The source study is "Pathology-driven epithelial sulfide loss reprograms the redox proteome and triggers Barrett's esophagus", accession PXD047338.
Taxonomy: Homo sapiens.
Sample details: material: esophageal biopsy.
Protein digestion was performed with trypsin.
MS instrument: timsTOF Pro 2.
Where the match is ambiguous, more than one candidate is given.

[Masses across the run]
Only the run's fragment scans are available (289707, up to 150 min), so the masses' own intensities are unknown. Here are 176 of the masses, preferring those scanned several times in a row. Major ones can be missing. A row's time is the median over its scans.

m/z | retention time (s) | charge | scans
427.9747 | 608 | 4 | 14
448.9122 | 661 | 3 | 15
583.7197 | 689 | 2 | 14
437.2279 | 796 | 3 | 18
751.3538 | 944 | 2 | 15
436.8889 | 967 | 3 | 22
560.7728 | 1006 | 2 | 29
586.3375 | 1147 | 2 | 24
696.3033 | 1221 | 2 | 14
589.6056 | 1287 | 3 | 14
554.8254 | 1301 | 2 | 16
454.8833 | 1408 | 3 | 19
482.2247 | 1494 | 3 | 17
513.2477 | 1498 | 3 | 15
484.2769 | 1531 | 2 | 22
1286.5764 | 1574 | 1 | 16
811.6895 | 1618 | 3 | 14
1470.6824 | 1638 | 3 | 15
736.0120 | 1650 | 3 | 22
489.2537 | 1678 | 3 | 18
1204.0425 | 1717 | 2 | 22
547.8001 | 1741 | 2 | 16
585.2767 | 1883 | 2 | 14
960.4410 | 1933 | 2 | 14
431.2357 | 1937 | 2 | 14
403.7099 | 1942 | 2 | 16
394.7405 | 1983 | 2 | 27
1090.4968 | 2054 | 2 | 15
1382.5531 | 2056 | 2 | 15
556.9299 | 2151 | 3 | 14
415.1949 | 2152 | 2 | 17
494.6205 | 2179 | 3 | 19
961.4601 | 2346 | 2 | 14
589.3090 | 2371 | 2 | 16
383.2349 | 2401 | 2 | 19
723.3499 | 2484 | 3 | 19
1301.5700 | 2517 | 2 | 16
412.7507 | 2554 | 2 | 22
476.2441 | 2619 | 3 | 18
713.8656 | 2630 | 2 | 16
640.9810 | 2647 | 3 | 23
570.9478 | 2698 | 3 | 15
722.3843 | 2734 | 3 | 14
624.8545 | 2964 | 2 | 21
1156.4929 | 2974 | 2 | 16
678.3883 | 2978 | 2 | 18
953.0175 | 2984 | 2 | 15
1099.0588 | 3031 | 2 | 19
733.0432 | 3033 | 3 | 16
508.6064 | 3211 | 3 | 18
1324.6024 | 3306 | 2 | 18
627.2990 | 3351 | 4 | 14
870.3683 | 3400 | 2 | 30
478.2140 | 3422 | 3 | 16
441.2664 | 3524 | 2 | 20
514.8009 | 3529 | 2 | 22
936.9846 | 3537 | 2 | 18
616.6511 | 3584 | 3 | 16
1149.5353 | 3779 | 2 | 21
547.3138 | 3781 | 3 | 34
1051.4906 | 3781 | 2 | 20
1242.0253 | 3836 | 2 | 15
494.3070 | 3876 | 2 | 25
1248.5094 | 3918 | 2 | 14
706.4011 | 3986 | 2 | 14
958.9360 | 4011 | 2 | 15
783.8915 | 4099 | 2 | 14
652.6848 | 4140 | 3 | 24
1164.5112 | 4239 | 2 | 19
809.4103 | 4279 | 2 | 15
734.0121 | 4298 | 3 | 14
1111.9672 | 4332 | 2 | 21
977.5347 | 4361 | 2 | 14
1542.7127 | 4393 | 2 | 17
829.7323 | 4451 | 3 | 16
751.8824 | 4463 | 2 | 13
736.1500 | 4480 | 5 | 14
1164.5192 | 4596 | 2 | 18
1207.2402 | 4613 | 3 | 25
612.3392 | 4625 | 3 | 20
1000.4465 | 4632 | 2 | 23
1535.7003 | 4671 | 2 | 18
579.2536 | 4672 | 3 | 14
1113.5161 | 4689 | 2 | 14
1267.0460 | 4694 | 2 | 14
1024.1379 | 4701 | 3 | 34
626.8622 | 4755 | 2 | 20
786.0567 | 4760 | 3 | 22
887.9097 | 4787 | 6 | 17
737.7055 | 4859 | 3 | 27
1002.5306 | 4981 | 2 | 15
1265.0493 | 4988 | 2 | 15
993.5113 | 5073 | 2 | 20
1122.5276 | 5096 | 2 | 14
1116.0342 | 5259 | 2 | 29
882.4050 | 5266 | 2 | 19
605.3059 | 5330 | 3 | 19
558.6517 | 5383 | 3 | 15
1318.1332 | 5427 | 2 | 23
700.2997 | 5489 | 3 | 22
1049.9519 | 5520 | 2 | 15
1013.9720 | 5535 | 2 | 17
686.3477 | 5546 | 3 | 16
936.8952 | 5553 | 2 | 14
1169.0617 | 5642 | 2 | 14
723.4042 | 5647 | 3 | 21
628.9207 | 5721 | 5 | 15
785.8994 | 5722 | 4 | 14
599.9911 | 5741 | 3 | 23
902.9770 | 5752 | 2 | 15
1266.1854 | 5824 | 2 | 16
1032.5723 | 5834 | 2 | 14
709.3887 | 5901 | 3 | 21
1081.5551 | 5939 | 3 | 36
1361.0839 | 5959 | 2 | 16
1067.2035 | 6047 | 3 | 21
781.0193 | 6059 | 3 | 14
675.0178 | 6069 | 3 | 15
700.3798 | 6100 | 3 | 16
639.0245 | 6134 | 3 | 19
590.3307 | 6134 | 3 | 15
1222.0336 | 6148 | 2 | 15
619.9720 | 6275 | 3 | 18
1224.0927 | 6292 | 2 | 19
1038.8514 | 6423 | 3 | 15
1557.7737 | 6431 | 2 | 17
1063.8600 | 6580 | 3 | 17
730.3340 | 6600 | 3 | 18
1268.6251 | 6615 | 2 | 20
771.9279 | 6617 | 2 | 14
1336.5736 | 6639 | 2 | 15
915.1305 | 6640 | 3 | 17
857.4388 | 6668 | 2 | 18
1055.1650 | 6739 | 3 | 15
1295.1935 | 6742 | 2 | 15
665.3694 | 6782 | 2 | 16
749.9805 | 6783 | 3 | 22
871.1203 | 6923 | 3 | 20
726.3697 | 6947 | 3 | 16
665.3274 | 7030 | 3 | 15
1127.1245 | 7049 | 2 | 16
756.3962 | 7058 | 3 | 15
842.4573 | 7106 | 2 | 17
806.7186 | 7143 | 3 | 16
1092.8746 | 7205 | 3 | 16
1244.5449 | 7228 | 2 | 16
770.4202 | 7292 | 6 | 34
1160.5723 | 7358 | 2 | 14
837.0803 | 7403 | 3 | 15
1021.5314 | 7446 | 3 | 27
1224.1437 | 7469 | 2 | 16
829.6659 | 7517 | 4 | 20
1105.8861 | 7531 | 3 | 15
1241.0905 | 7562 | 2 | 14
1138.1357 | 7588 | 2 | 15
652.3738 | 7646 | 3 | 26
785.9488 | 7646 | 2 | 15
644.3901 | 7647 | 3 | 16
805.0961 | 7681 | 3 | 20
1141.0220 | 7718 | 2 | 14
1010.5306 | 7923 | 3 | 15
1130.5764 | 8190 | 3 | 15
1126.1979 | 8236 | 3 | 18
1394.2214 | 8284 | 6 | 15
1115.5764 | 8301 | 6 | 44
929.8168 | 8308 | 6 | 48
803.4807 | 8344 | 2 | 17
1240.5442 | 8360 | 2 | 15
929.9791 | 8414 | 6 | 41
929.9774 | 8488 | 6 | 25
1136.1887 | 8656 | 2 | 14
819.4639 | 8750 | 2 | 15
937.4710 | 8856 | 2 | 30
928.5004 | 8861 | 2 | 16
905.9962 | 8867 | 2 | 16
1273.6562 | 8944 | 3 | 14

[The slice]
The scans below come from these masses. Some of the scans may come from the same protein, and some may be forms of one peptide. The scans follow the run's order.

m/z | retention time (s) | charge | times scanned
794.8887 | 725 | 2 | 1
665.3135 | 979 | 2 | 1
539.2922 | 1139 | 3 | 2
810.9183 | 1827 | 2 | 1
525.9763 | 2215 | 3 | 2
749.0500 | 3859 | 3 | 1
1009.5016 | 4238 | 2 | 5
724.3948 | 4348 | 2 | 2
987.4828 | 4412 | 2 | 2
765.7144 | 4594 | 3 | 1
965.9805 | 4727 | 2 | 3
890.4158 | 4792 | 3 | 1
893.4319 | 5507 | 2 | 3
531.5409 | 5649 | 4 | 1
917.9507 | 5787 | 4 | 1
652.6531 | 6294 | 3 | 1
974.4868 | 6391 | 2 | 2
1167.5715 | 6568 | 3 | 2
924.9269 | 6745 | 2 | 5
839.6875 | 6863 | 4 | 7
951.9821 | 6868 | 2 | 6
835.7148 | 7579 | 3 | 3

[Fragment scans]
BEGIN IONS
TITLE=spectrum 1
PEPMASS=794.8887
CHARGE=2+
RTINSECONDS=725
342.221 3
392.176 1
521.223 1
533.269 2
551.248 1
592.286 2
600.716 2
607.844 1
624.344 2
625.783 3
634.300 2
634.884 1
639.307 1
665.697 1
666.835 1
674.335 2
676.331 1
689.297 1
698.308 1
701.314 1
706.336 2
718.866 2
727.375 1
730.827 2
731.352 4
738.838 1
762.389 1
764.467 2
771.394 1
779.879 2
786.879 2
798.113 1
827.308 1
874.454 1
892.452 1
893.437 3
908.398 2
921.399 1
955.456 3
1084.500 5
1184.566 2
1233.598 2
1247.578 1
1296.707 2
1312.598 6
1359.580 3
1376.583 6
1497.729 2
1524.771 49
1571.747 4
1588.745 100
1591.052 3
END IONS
Annotated peaks: 533.269 y4-H2O, 634.300 b5, 639.307 b10-H2O 2+, 698.308 y5, 762.389 b6, 955.456 y7, 1084.500 y8, 1247.578 y9, 1312.598 y10-CH4SO, 1359.580 y10-NH3, 1376.583 y10, 1588.745 prec
Rank 1: IVEYEKEM[+15.9949]EKM[+15.9949]K (90%)
Protein: ATP synthase peripheral stalk subunit d, mitochondrial (ATP5PD, O75947)

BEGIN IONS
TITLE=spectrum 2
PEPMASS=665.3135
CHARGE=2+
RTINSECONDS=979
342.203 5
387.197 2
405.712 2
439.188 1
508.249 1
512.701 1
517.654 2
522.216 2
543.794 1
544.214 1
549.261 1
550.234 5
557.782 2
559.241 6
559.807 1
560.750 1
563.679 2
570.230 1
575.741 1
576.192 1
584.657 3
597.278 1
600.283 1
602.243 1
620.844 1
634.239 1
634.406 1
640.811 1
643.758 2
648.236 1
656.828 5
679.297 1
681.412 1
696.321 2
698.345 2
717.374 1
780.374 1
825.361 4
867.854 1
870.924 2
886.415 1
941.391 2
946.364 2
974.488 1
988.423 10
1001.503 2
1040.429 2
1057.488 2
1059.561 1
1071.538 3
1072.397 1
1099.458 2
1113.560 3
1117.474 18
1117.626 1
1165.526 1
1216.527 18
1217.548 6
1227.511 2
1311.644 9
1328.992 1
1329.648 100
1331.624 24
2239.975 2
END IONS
Compared with scan 1, this peptide measures about 259.15 Da lighter. Moved by the same mass: scan 1's y7 to 696.321 (y5 here), y8 to 825.361 (y6 here), y9 to 988.423 (y7 here).
Annotated peaks: 342.203 b3, 439.188 y3, 550.234 y8-H2O 2+, 559.241 y8 2+, 679.297 y5-NH3, 696.321 y5, 825.361 y6, 988.423 y7, 1099.458 y8-H2O, 1117.474 y8, 1165.526 b9-H2O, 1216.527 y9
Rank 1: IVEYEKEM[+31.9898]EK (85%) or another sequence or form (15%)
Protein: ATP synthase peripheral stalk subunit d, mitochondrial (ATP5PD, O75947)

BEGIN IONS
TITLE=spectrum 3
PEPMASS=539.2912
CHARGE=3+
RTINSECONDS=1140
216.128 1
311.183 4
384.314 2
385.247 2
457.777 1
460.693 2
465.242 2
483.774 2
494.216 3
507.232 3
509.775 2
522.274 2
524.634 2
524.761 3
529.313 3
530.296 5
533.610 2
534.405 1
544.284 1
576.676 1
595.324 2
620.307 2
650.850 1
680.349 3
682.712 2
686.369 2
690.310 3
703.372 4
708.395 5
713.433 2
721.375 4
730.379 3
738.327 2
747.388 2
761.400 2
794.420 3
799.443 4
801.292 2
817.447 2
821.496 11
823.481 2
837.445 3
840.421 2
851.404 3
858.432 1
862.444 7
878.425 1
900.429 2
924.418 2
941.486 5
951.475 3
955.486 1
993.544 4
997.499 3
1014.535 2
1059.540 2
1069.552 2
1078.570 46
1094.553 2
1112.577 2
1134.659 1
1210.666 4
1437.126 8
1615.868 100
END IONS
Annotated peaks: 311.183 b3, 529.313 y4, 533.610 prec-NH3 3+, 544.284 b11 2+, 721.375 b14 2+, 730.379 y14 2+, 941.486 b10-NH3, 997.499 y9-NH3, 1014.535 y9, 1069.552 b11-H2O, 1094.553 y10-NH3, 1615.868 prec
Rank 1: RGPPPPPTASEPTRR (90%)
Protein: Transcription elongation regulator 1 (TCERG1, O14776)

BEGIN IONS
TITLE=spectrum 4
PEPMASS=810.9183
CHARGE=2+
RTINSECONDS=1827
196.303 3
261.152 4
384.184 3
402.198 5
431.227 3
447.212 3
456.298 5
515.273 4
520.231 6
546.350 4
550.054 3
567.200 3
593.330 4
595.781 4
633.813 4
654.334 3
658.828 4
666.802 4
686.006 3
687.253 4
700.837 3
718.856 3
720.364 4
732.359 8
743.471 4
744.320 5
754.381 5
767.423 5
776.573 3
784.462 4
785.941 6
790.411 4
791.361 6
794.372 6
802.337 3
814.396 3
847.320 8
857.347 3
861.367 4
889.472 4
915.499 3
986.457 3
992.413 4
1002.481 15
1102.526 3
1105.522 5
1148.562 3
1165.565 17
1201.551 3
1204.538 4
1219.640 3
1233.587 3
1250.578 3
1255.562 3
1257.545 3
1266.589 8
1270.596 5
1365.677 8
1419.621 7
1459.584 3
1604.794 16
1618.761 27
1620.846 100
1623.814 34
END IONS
Annotated peaks: 261.152 y2, 633.813 y11 2+, 718.856 y13 2+, 732.359 y6, 754.381 y14 2+, 790.411 b8, 814.396 y7-NH3, 889.472 b9, 1002.481 y9, 1165.565 y10, 1266.589 y11, 1365.677 y12
Rank 1: LAAVTYNGVDNNKNK (99%)
Protein: Septin-7 (SEPTIN7, Q16181)

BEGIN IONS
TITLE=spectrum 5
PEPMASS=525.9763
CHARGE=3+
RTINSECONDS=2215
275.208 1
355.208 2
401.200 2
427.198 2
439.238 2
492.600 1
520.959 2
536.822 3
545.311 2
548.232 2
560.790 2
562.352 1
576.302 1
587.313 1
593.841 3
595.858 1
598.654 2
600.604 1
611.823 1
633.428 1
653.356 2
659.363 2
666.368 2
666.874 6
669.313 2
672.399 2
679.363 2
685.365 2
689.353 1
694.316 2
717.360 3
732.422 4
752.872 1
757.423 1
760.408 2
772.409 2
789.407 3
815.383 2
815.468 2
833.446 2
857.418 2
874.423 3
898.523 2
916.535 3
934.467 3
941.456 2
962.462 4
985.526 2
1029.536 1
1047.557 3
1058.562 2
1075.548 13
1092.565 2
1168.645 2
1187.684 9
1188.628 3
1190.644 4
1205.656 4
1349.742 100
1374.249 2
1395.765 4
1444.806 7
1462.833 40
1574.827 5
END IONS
Annotated peaks: 275.208 y2, 536.822 y10 2+, 562.352 y5, 593.841 y11 2+, 666.368 y12-H2O 2+, 666.874 y12-NH3 2+, 757.423 b6, 898.523 y9-H2O, 916.535 y9, 1188.628 b11, 1349.742 y12, 1444.806 y13-H2O, 1462.833 y13
Rank 1: LLYNRPGTVSSLKK (99%)
Protein: Protein DEK (DEK, P35659)

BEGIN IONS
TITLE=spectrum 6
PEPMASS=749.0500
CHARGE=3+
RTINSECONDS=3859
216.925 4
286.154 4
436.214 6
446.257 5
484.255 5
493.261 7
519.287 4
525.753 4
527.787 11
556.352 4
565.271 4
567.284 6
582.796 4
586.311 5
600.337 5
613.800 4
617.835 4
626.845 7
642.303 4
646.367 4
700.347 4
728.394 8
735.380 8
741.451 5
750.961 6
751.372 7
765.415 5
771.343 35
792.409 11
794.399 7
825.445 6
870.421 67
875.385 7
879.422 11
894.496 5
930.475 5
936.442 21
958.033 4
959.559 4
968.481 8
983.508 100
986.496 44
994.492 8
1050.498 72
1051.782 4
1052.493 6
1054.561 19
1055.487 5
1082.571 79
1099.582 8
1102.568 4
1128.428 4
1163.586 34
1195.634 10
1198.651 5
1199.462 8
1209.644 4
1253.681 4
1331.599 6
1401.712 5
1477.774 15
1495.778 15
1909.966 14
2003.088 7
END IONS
Annotated peaks: 525.753 y12 2+, 565.271 y5, 617.835 b11-H2O 2+, 626.845 b11 2+, 642.303 b5, 735.380 y7, 771.343 b6, 792.409 y8, 870.421 b7, 879.422 y9, 936.442 y10, 983.508 b8, 986.496 y12-CH4SO, 1050.498 y12, 1082.571 b9, 1099.582 y13-CH4SO, 1163.586 y13, 1198.651 y14-CH4SO
Rank 1: ARNHYEVLVLGGGSGGITM[+15.9949]AAR (99%)
Protein: Sulfide:quinone oxidoreductase, mitochondrial (SQOR, Q9Y6N5)

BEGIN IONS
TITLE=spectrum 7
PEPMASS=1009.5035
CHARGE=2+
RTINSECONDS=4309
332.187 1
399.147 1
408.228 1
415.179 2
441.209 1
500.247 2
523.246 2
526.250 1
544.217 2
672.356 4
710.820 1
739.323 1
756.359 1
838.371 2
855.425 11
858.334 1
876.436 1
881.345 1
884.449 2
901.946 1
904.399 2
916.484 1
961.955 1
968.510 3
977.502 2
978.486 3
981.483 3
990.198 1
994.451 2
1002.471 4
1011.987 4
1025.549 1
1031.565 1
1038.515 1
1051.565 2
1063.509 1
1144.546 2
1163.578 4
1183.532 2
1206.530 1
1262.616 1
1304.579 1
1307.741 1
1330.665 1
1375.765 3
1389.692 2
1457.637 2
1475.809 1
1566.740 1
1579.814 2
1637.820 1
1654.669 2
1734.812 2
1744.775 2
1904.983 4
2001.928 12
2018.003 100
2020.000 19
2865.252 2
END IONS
Compared with scan 6, this peptide measures about 227.14 Da lighter. The peaks in common include scan 6's y13. Shifted by that mass: scan 6's b6 to 544.217 (b4 here), b8 to 756.359 (b6 here), b9 to 855.425 (b7 here).
Annotated peaks: 415.179 b3, 544.217 b4, 756.359 b6, 855.425 b7, 968.510 b8, 977.502 prec-CH4SO 2+, 1025.549 b9, 1163.578 y13, 1637.820 b17-CH4SO, 2018.003 prec
Rank 1: NHYEVLVLGGGSGGITM[+15.9949]AAR (90%)
Protein: Sulfide:quinone oxidoreductase, mitochondrial (SQOR, Q9Y6N5)

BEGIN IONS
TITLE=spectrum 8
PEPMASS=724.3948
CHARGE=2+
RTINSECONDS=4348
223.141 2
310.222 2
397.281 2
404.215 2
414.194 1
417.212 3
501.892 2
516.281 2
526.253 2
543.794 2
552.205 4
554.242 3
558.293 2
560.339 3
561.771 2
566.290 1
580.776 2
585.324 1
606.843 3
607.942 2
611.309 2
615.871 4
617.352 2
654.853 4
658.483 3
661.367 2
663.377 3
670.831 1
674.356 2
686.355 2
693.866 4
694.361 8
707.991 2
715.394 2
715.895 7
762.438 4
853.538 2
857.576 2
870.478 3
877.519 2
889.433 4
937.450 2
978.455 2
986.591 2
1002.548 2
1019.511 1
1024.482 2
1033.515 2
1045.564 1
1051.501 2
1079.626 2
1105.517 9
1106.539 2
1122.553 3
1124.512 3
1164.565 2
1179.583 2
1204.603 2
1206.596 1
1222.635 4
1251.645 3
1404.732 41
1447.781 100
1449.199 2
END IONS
Annotated peaks: 397.281 b4, 526.253 y8 2+, 560.339 b5, 561.771 y9 2+, 611.309 y10 2+, 674.356 y5, 715.394 prec-H2O 2+, 715.895 prec-NH3 2+, 1002.548 b9, 1033.515 y8-H2O, 1051.501 y8, 1105.517 y9-NH3, 1122.553 y9, 1204.603 y10-NH3, 1447.781 prec
Rank 1: LIVAYVDDLDRR (90%)
Protein: Transcription elongation regulator 1 (TCERG1, O14776)

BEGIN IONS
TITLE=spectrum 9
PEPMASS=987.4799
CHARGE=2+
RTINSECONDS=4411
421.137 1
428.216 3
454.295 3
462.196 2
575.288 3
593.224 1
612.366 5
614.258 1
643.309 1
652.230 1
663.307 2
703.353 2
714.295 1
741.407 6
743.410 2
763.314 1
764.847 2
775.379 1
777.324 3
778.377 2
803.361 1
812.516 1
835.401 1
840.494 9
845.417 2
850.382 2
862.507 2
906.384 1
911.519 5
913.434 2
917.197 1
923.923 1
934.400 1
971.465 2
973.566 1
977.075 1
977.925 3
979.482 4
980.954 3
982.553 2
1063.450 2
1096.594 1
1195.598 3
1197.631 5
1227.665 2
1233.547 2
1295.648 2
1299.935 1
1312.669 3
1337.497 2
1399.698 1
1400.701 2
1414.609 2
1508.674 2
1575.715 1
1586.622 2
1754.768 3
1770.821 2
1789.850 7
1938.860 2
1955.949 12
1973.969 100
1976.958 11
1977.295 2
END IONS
Annotated peaks: 428.216 b5, 454.295 y4, 575.288 b6, 612.366 y6, 741.407 y7, 777.324 b8, 840.494 y8, 911.519 y9, 982.553 y10, 1063.450 b11, 1096.594 y11, 1197.631 y12, 1233.547 b13, 1295.648 y13-NH3, 1312.669 y13, 1399.698 y14, 1400.701 y14 isotope, 1789.850 y18, 1973.969 prec
Rank 1: AIGGEFSDTNAAVEGTPLPK (90%)
Protein: Transforming acidic coiled-coil-containing protein 1 (TACC1, O75410)

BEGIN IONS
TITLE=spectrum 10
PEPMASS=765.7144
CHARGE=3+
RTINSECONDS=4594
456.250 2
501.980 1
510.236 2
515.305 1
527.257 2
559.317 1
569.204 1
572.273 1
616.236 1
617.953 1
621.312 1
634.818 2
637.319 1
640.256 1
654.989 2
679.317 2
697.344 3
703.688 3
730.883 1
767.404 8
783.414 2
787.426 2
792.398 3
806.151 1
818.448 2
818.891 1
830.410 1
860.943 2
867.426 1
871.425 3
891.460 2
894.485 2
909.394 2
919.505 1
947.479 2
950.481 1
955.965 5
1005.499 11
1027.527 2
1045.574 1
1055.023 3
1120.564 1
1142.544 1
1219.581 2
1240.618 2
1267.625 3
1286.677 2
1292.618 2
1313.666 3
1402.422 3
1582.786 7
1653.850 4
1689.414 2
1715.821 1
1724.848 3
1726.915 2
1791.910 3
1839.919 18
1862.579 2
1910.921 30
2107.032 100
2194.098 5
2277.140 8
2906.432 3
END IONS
Annotated peaks: 456.250 b5, 783.414 y6, 818.891 y14-NH3 2+, 894.485 y7-NH3, 955.965 y17 2+, 1005.499 y18 2+, 1240.618 y10, 1582.786 y13, 1653.850 y14, 1724.848 y15, 1839.919 y16, 1910.921 y17, 2107.032 y19, 2194.098 y20
Rank 1: TSPVADAAGWVDVDKETLQHR (99%)
Protein: Sulfide:quinone oxidoreductase, mitochondrial (SQOR, Q9Y6N5)

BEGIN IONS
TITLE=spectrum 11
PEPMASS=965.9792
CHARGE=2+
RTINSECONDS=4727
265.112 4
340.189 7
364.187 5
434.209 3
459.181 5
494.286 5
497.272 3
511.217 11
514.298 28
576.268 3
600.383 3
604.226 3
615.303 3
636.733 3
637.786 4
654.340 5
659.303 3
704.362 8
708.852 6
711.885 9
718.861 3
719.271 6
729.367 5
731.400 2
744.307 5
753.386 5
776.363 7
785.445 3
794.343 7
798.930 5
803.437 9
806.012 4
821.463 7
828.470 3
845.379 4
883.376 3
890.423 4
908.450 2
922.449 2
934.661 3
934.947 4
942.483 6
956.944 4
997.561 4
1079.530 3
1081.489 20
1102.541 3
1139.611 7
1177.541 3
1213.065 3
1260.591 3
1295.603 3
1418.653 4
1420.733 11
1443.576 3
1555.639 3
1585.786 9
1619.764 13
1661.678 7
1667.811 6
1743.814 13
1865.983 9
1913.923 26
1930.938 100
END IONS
Annotated peaks: 364.187 b3, 497.272 y4-NH3, 511.217 b4, 514.298 y4, 890.423 b8, 942.483 y8, 1420.733 y13
Rank 1: TYVM[+15.9949]PNAPVDEAIPLER (90%)
Protein: Endonuclease G, mitochondrial (ENDOG, Q14249)

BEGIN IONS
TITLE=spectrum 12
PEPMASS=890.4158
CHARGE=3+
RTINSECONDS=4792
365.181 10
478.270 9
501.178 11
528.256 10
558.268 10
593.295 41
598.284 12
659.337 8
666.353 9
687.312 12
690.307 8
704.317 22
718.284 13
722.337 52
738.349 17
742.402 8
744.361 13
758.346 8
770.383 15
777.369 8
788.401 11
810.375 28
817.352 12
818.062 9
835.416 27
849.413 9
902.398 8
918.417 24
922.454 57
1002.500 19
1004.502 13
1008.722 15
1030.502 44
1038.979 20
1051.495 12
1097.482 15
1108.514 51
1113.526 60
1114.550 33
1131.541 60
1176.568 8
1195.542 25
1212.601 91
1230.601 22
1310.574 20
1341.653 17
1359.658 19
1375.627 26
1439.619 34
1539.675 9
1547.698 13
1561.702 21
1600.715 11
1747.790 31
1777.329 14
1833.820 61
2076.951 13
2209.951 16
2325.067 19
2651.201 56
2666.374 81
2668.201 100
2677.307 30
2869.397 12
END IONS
Annotated peaks: 365.181 y3, 478.270 y4, 593.295 y5, 598.284 y11 2+, 704.317 y6-H2O, 722.337 y6, 770.383 b7-H2O, 835.416 y7, 922.454 y8, 1030.502 b9, 1038.979 b19 2+, 1051.495 y9, 1108.514 y10, 1113.526 b10-H2O, 1131.541 b10, 1195.542 y11, 1212.601 b11-H2O, 1230.601 b11, 1310.574 y12, 1341.653 b12-H2O, 1359.658 b12, 1375.627 y13-CH4SO, 1439.619 y13, 1561.702 b14, 1600.715 b15-H2O, 1747.790 b16, 2076.951 b19
Rank 1: KQEDSVTELTVEDSGESLEDLM[+15.9949]AK (99%)
Protein: Ubiquitin-like modifier-activating enzyme 5 (UBA5, Q9GZZ9)

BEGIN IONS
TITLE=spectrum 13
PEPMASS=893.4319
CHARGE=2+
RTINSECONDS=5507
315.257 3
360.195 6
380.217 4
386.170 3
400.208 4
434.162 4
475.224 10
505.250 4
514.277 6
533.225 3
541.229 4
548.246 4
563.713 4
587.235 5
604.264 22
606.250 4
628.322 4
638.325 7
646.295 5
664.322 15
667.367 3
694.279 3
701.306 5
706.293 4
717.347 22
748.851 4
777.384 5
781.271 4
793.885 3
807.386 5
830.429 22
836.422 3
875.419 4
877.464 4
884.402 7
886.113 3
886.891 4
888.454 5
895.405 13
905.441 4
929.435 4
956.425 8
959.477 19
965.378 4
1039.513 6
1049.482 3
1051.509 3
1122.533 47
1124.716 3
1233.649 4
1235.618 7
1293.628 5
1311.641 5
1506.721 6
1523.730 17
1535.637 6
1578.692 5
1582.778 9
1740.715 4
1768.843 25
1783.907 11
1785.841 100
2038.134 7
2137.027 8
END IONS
Annotated peaks: 360.195 y3, 475.224 y4, 533.225 b5-H2O, 587.235 y5-NH3, 604.264 y5, 664.322 b6, 717.347 y6, 830.429 y7, 956.425 b8, 959.477 y8, 1051.509 b9-H2O, 1122.533 y9, 1235.618 y10, 1293.628 b11-H2O, 1311.641 b11, 1506.721 y13-NH3, 1523.730 y13, 1785.841 prec
Rank 1: VYSNSIYELLEN[+0.9840]GQR (98%)
Protein: Stimulator of interferon genes protein (STING1, Q86WV6)

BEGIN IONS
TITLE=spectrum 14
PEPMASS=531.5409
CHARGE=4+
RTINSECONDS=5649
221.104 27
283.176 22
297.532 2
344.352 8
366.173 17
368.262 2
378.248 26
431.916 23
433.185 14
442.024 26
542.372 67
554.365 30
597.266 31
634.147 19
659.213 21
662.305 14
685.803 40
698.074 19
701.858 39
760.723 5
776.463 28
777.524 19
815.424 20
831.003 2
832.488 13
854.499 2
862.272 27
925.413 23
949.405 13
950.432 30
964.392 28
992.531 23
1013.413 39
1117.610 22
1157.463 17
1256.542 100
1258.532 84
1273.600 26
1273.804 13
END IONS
Annotated peaks: 221.104 b2-CH4SO, 283.176 int(PGK), 542.372 y5, 1013.413 b8, 1256.542 b10
Rank 1: HM[+15.9949]YVFGDFKDVLIPGKLK (60%) or another sequence or form (40%)
Protein: Endoplasmic reticulum resident protein 44 (ERP44, Q9BS26), if the peptide is right

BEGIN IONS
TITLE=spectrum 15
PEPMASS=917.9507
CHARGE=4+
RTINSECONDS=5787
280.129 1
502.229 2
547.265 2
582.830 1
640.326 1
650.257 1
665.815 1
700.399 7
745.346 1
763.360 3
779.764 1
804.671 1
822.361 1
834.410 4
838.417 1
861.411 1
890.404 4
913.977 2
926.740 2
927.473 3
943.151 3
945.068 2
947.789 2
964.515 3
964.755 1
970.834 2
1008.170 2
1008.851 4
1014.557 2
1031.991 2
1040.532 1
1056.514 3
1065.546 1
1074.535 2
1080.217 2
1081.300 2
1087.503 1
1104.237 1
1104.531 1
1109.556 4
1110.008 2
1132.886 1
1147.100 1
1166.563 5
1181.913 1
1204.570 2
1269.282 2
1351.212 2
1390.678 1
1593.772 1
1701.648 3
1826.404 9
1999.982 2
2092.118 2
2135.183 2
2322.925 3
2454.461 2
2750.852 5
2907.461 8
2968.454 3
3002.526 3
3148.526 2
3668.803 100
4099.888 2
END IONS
Annotated peaks: 502.229 b7, 582.830 y10 2+, 700.399 y6, 834.410 y14 2+, 890.404 b10, 1080.217 y28 3+, 1132.886 y30 3+, 1999.982 y17, 2907.461 y25, 3002.526 y26-H2O, 3668.803 prec
Rank 1: AGGSASAM[+15.9949]LQPLLDNQVGFKNM[+15.9949]QNVEHVPLSLDR (90%)
Protein: Proteasome subunit beta type-1 (PSMB1, P20618)

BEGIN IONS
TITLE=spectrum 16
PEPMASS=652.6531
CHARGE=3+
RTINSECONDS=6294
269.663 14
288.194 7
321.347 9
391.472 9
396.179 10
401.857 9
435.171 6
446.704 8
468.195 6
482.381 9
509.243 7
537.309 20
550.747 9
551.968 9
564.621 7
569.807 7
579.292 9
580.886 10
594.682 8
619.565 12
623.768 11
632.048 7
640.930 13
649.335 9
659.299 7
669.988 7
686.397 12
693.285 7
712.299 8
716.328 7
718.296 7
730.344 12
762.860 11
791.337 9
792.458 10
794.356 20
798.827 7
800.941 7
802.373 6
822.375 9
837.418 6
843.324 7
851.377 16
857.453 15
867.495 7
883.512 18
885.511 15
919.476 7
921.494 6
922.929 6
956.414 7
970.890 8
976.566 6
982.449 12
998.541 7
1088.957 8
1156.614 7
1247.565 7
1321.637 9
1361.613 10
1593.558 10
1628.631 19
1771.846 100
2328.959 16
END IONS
Annotated peaks: 435.171 y6 2+, 730.344 y5, 794.356 y13 2+, 1247.565 y10, 1361.613 y11, 1771.846 y15
Rank 1: LAALPENPPAIDWAYYK with an aluminium ion in place of three protons (+23.958 Da) (unlocalised) (40%) or another sequence or form (60%)
Protein: ATP synthase peripheral stalk subunit d, mitochondrial (ATP5PD, O75947), if the peptide is right

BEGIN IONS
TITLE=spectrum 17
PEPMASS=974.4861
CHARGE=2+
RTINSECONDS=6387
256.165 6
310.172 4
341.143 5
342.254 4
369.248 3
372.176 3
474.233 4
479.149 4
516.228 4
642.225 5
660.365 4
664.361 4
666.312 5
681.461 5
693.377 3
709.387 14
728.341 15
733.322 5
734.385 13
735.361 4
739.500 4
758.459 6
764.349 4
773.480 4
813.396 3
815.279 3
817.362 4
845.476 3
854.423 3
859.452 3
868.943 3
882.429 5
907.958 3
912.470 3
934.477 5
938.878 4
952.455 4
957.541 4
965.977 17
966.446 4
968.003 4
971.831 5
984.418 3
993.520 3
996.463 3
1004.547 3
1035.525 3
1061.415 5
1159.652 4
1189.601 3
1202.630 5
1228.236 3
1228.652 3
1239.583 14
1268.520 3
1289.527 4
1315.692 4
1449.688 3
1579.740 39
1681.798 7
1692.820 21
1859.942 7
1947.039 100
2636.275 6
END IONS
Annotated peaks: none
Rank 1: unknown

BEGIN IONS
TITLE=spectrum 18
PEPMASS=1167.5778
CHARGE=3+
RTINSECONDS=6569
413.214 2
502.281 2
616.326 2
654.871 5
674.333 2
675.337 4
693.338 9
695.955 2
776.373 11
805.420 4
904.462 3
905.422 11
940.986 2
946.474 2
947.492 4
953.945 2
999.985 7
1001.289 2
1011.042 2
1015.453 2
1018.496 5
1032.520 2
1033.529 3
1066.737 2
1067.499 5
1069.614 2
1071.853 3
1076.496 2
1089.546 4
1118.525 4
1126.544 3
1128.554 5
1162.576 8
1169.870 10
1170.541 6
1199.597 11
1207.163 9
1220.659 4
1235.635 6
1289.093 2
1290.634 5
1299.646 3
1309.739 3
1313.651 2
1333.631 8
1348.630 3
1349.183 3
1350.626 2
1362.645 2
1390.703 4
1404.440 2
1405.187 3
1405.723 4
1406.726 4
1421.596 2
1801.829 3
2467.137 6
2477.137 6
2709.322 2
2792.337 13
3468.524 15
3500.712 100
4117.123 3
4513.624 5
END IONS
Annotated peaks: 654.871 y11 2+, 904.462 b8, 999.985 y18 2+, 1032.520 b9, 1089.546 b10, 1128.554 y21 2+, 1290.634 y25-NH3 2+, 1405.187 y27 2+, 3500.712 prec
Rank 1: DYVNSLLVQGGVGSLPGTSNSM[+15.9949]PPLDVENIQKR (60%) or another sequence or form (40%)
Protein: Lamina-associated polypeptide 2, isoform alpha (TMPO, P42166), if the peptide is right

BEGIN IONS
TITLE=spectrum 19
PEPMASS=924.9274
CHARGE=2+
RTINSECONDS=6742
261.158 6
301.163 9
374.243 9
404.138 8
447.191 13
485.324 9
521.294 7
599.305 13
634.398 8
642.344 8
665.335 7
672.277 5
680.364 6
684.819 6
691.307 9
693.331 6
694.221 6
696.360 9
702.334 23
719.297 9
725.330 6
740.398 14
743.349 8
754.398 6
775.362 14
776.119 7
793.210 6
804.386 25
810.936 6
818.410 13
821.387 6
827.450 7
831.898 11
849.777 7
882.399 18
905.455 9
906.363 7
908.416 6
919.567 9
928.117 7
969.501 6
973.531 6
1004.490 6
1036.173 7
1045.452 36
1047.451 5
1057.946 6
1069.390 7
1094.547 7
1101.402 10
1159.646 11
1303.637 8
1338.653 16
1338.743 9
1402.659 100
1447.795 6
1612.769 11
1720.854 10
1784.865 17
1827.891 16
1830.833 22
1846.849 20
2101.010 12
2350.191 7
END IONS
Annotated peaks: 447.191 b4, 691.307 b6, 693.331 y10-NH3 2+, 740.398 b7-CH4SO, 743.349 y11-CH4SO 2+, 775.362 y11 2+, 804.386 b7, 831.898 y12 2+, 882.399 y6, 1045.452 y7, 1402.659 y10
Rank 1: ADLM[+15.9949]PFLYWNM[+31.9898]MLR (15%) or ADLM[+15.9949]PFLYW[+31.9898]NMMLR (15%) or ADLM[+15.9949]PFLYWNMM[+31.9898]LR (10%) or another sequence or form (60%)
Same sequence; the site is what is uncertain.
Protein: Sulfide:quinone oxidoreductase, mitochondrial (SQOR, Q9Y6N5), if the peptide is right

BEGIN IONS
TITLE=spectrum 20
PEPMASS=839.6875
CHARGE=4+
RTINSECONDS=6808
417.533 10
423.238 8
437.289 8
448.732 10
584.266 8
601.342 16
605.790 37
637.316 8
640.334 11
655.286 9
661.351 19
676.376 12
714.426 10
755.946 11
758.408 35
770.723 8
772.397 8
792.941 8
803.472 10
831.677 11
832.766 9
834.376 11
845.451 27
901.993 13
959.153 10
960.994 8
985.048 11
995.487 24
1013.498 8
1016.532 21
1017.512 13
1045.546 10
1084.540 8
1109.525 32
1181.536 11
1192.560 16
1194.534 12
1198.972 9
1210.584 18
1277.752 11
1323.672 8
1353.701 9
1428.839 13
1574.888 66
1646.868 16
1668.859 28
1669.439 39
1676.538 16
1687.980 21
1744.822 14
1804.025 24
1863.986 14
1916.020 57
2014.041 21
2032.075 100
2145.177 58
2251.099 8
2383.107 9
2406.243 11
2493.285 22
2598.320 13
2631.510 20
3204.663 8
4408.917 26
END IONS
Annotated peaks: none
Rank 1: none found

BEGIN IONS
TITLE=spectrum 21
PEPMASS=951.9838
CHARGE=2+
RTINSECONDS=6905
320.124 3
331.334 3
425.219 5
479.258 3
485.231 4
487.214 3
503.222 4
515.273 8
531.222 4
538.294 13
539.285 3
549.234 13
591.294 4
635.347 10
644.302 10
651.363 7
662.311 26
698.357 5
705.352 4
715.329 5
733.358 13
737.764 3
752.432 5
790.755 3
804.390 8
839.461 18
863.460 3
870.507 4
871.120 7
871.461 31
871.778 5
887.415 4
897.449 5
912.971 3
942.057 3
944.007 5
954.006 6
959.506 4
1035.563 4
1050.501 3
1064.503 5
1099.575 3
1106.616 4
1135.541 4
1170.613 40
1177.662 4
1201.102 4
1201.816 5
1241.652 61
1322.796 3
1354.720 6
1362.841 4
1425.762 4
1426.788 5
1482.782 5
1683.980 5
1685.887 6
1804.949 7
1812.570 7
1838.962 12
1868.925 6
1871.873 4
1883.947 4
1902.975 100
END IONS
Annotated peaks: 320.124 b3, 425.219 y3, 485.231 b6-CH4SO, 531.222 b6-H2O, 538.294 y4, 549.234 b6, 644.302 b7-H2O, 662.311 b7, 705.352 a8, 715.329 b8-H2O, 733.358 b8, 752.432 y6, 804.390 b9, 839.461 y7, 1064.503 b11, 1099.575 y9, 1106.616 y10-CH4SO, 1170.613 y10, 1241.652 y11, 1354.720 y12, 1425.762 y13, 1482.782 y14
Rank 1: AM[+15.9949]TTGAIAAM[+15.9949]LSTILYSR (99%)
Protein: Proteasome subunit beta type-1 (PSMB1, P20618)

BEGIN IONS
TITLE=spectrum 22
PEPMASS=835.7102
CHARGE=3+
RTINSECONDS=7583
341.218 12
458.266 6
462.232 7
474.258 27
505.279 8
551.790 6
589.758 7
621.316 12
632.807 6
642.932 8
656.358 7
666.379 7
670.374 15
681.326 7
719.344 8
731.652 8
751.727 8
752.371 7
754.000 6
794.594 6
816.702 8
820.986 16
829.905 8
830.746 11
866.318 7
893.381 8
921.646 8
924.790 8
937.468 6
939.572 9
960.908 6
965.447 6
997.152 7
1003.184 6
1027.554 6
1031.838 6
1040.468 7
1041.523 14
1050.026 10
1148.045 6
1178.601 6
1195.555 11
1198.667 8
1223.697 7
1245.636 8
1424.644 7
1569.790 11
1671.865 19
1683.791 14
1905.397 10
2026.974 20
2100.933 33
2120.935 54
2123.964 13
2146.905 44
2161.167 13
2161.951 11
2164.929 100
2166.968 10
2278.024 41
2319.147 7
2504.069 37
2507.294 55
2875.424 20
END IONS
Annotated peaks: none
Rank 1: no reliable match

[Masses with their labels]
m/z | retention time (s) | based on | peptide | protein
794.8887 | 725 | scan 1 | IVEYEKEM[+15.9949]EKM[+15.9949]K | ATP5PD
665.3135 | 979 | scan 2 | IVEYEKEM[+31.9898]EK | ATP5PD
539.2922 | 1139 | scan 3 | RGPPPPPTASEPTRR | TCERG1
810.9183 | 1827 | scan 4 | LAAVTYNGVDNNKNK | SEPTIN7
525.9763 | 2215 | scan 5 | LLYNRPGTVSSLKK | DEK
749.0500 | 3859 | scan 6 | ARNHYEVLVLGGGSGGITM[+15.9949]AAR | SQOR
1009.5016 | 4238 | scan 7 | NHYEVLVLGGGSGGITM[+15.9949]AAR | SQOR
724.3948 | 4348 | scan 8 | LIVAYVDDLDRR | TCERG1
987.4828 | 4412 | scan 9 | AIGGEFSDTNAAVEGTPLPK | TACC1
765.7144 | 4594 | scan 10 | TSPVADAAGWVDVDKETLQHR | SQOR
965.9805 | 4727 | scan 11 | TYVM[+15.9949]PNAPVDEAIPLER | ENDOG
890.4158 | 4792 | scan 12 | KQEDSVTELTVEDSGESLEDLM[+15.9949]AK | UBA5
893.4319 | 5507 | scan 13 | VYSNSIYELLEN[+0.9840]GQR | STING1
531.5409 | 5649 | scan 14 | HM[+15.9949]YVFGDFKDVLIPGKLK (uncertain) | ERP44, if the peptide is right
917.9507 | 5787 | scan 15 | AGGSASAM[+15.9949]LQPLLDNQVGFKNM[+15.9949]QNVEHVPLSLDR | PSMB1
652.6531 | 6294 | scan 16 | LAALPENPPAIDWAYYK and an aluminium ion in place of three protons (+23.958 Da), position not fixed by the fragments (only a guess) | ATP5PD, if the peptide is right
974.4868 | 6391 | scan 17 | unassigned | -
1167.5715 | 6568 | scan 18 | DYVNSLLVQGGVGSLPGTSNSM[+15.9949]PPLDVENIQKR (uncertain) | TMPO, if the peptide is right
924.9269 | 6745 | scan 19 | ADLM[+15.9949]PFLYWNM[+31.9898]MLR (only a guess) | SQOR, if the peptide is right
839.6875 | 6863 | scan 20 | unassigned | -
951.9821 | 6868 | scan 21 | AM[+15.9949]TTGAIAAM[+15.9949]LSTILYSR | PSMB1
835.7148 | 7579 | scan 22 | unassigned | -

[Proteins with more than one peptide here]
- Scans 1 and 2: 2 peptides of ATP synthase peripheral stalk subunit d, mitochondrial (ATP5PD, O75947). These scans cover residues 112-123 of its 161 residues. Scan 16 may belong here too.
- Scans 3 and 8: 2 peptides of Transcription elongation regulator 1 (TCERG1, O14776). These scans cover residues 1070-1095 of its 1098 residues.
- Scans 6, 7 and 10: 3 peptides of Sulfide:quinone oxidoreductase, mitochondrial (SQOR, Q9Y6N5). These scans cover residues 40-61 and 306-326 of its 450 residues. Scan 19 may belong here too.
- Scans 15 and 21: 2 peptides of Proteasome subunit beta type-1 (PSMB1, P20618). These scans cover residues 110-127 and 165-198 of its 241 residues.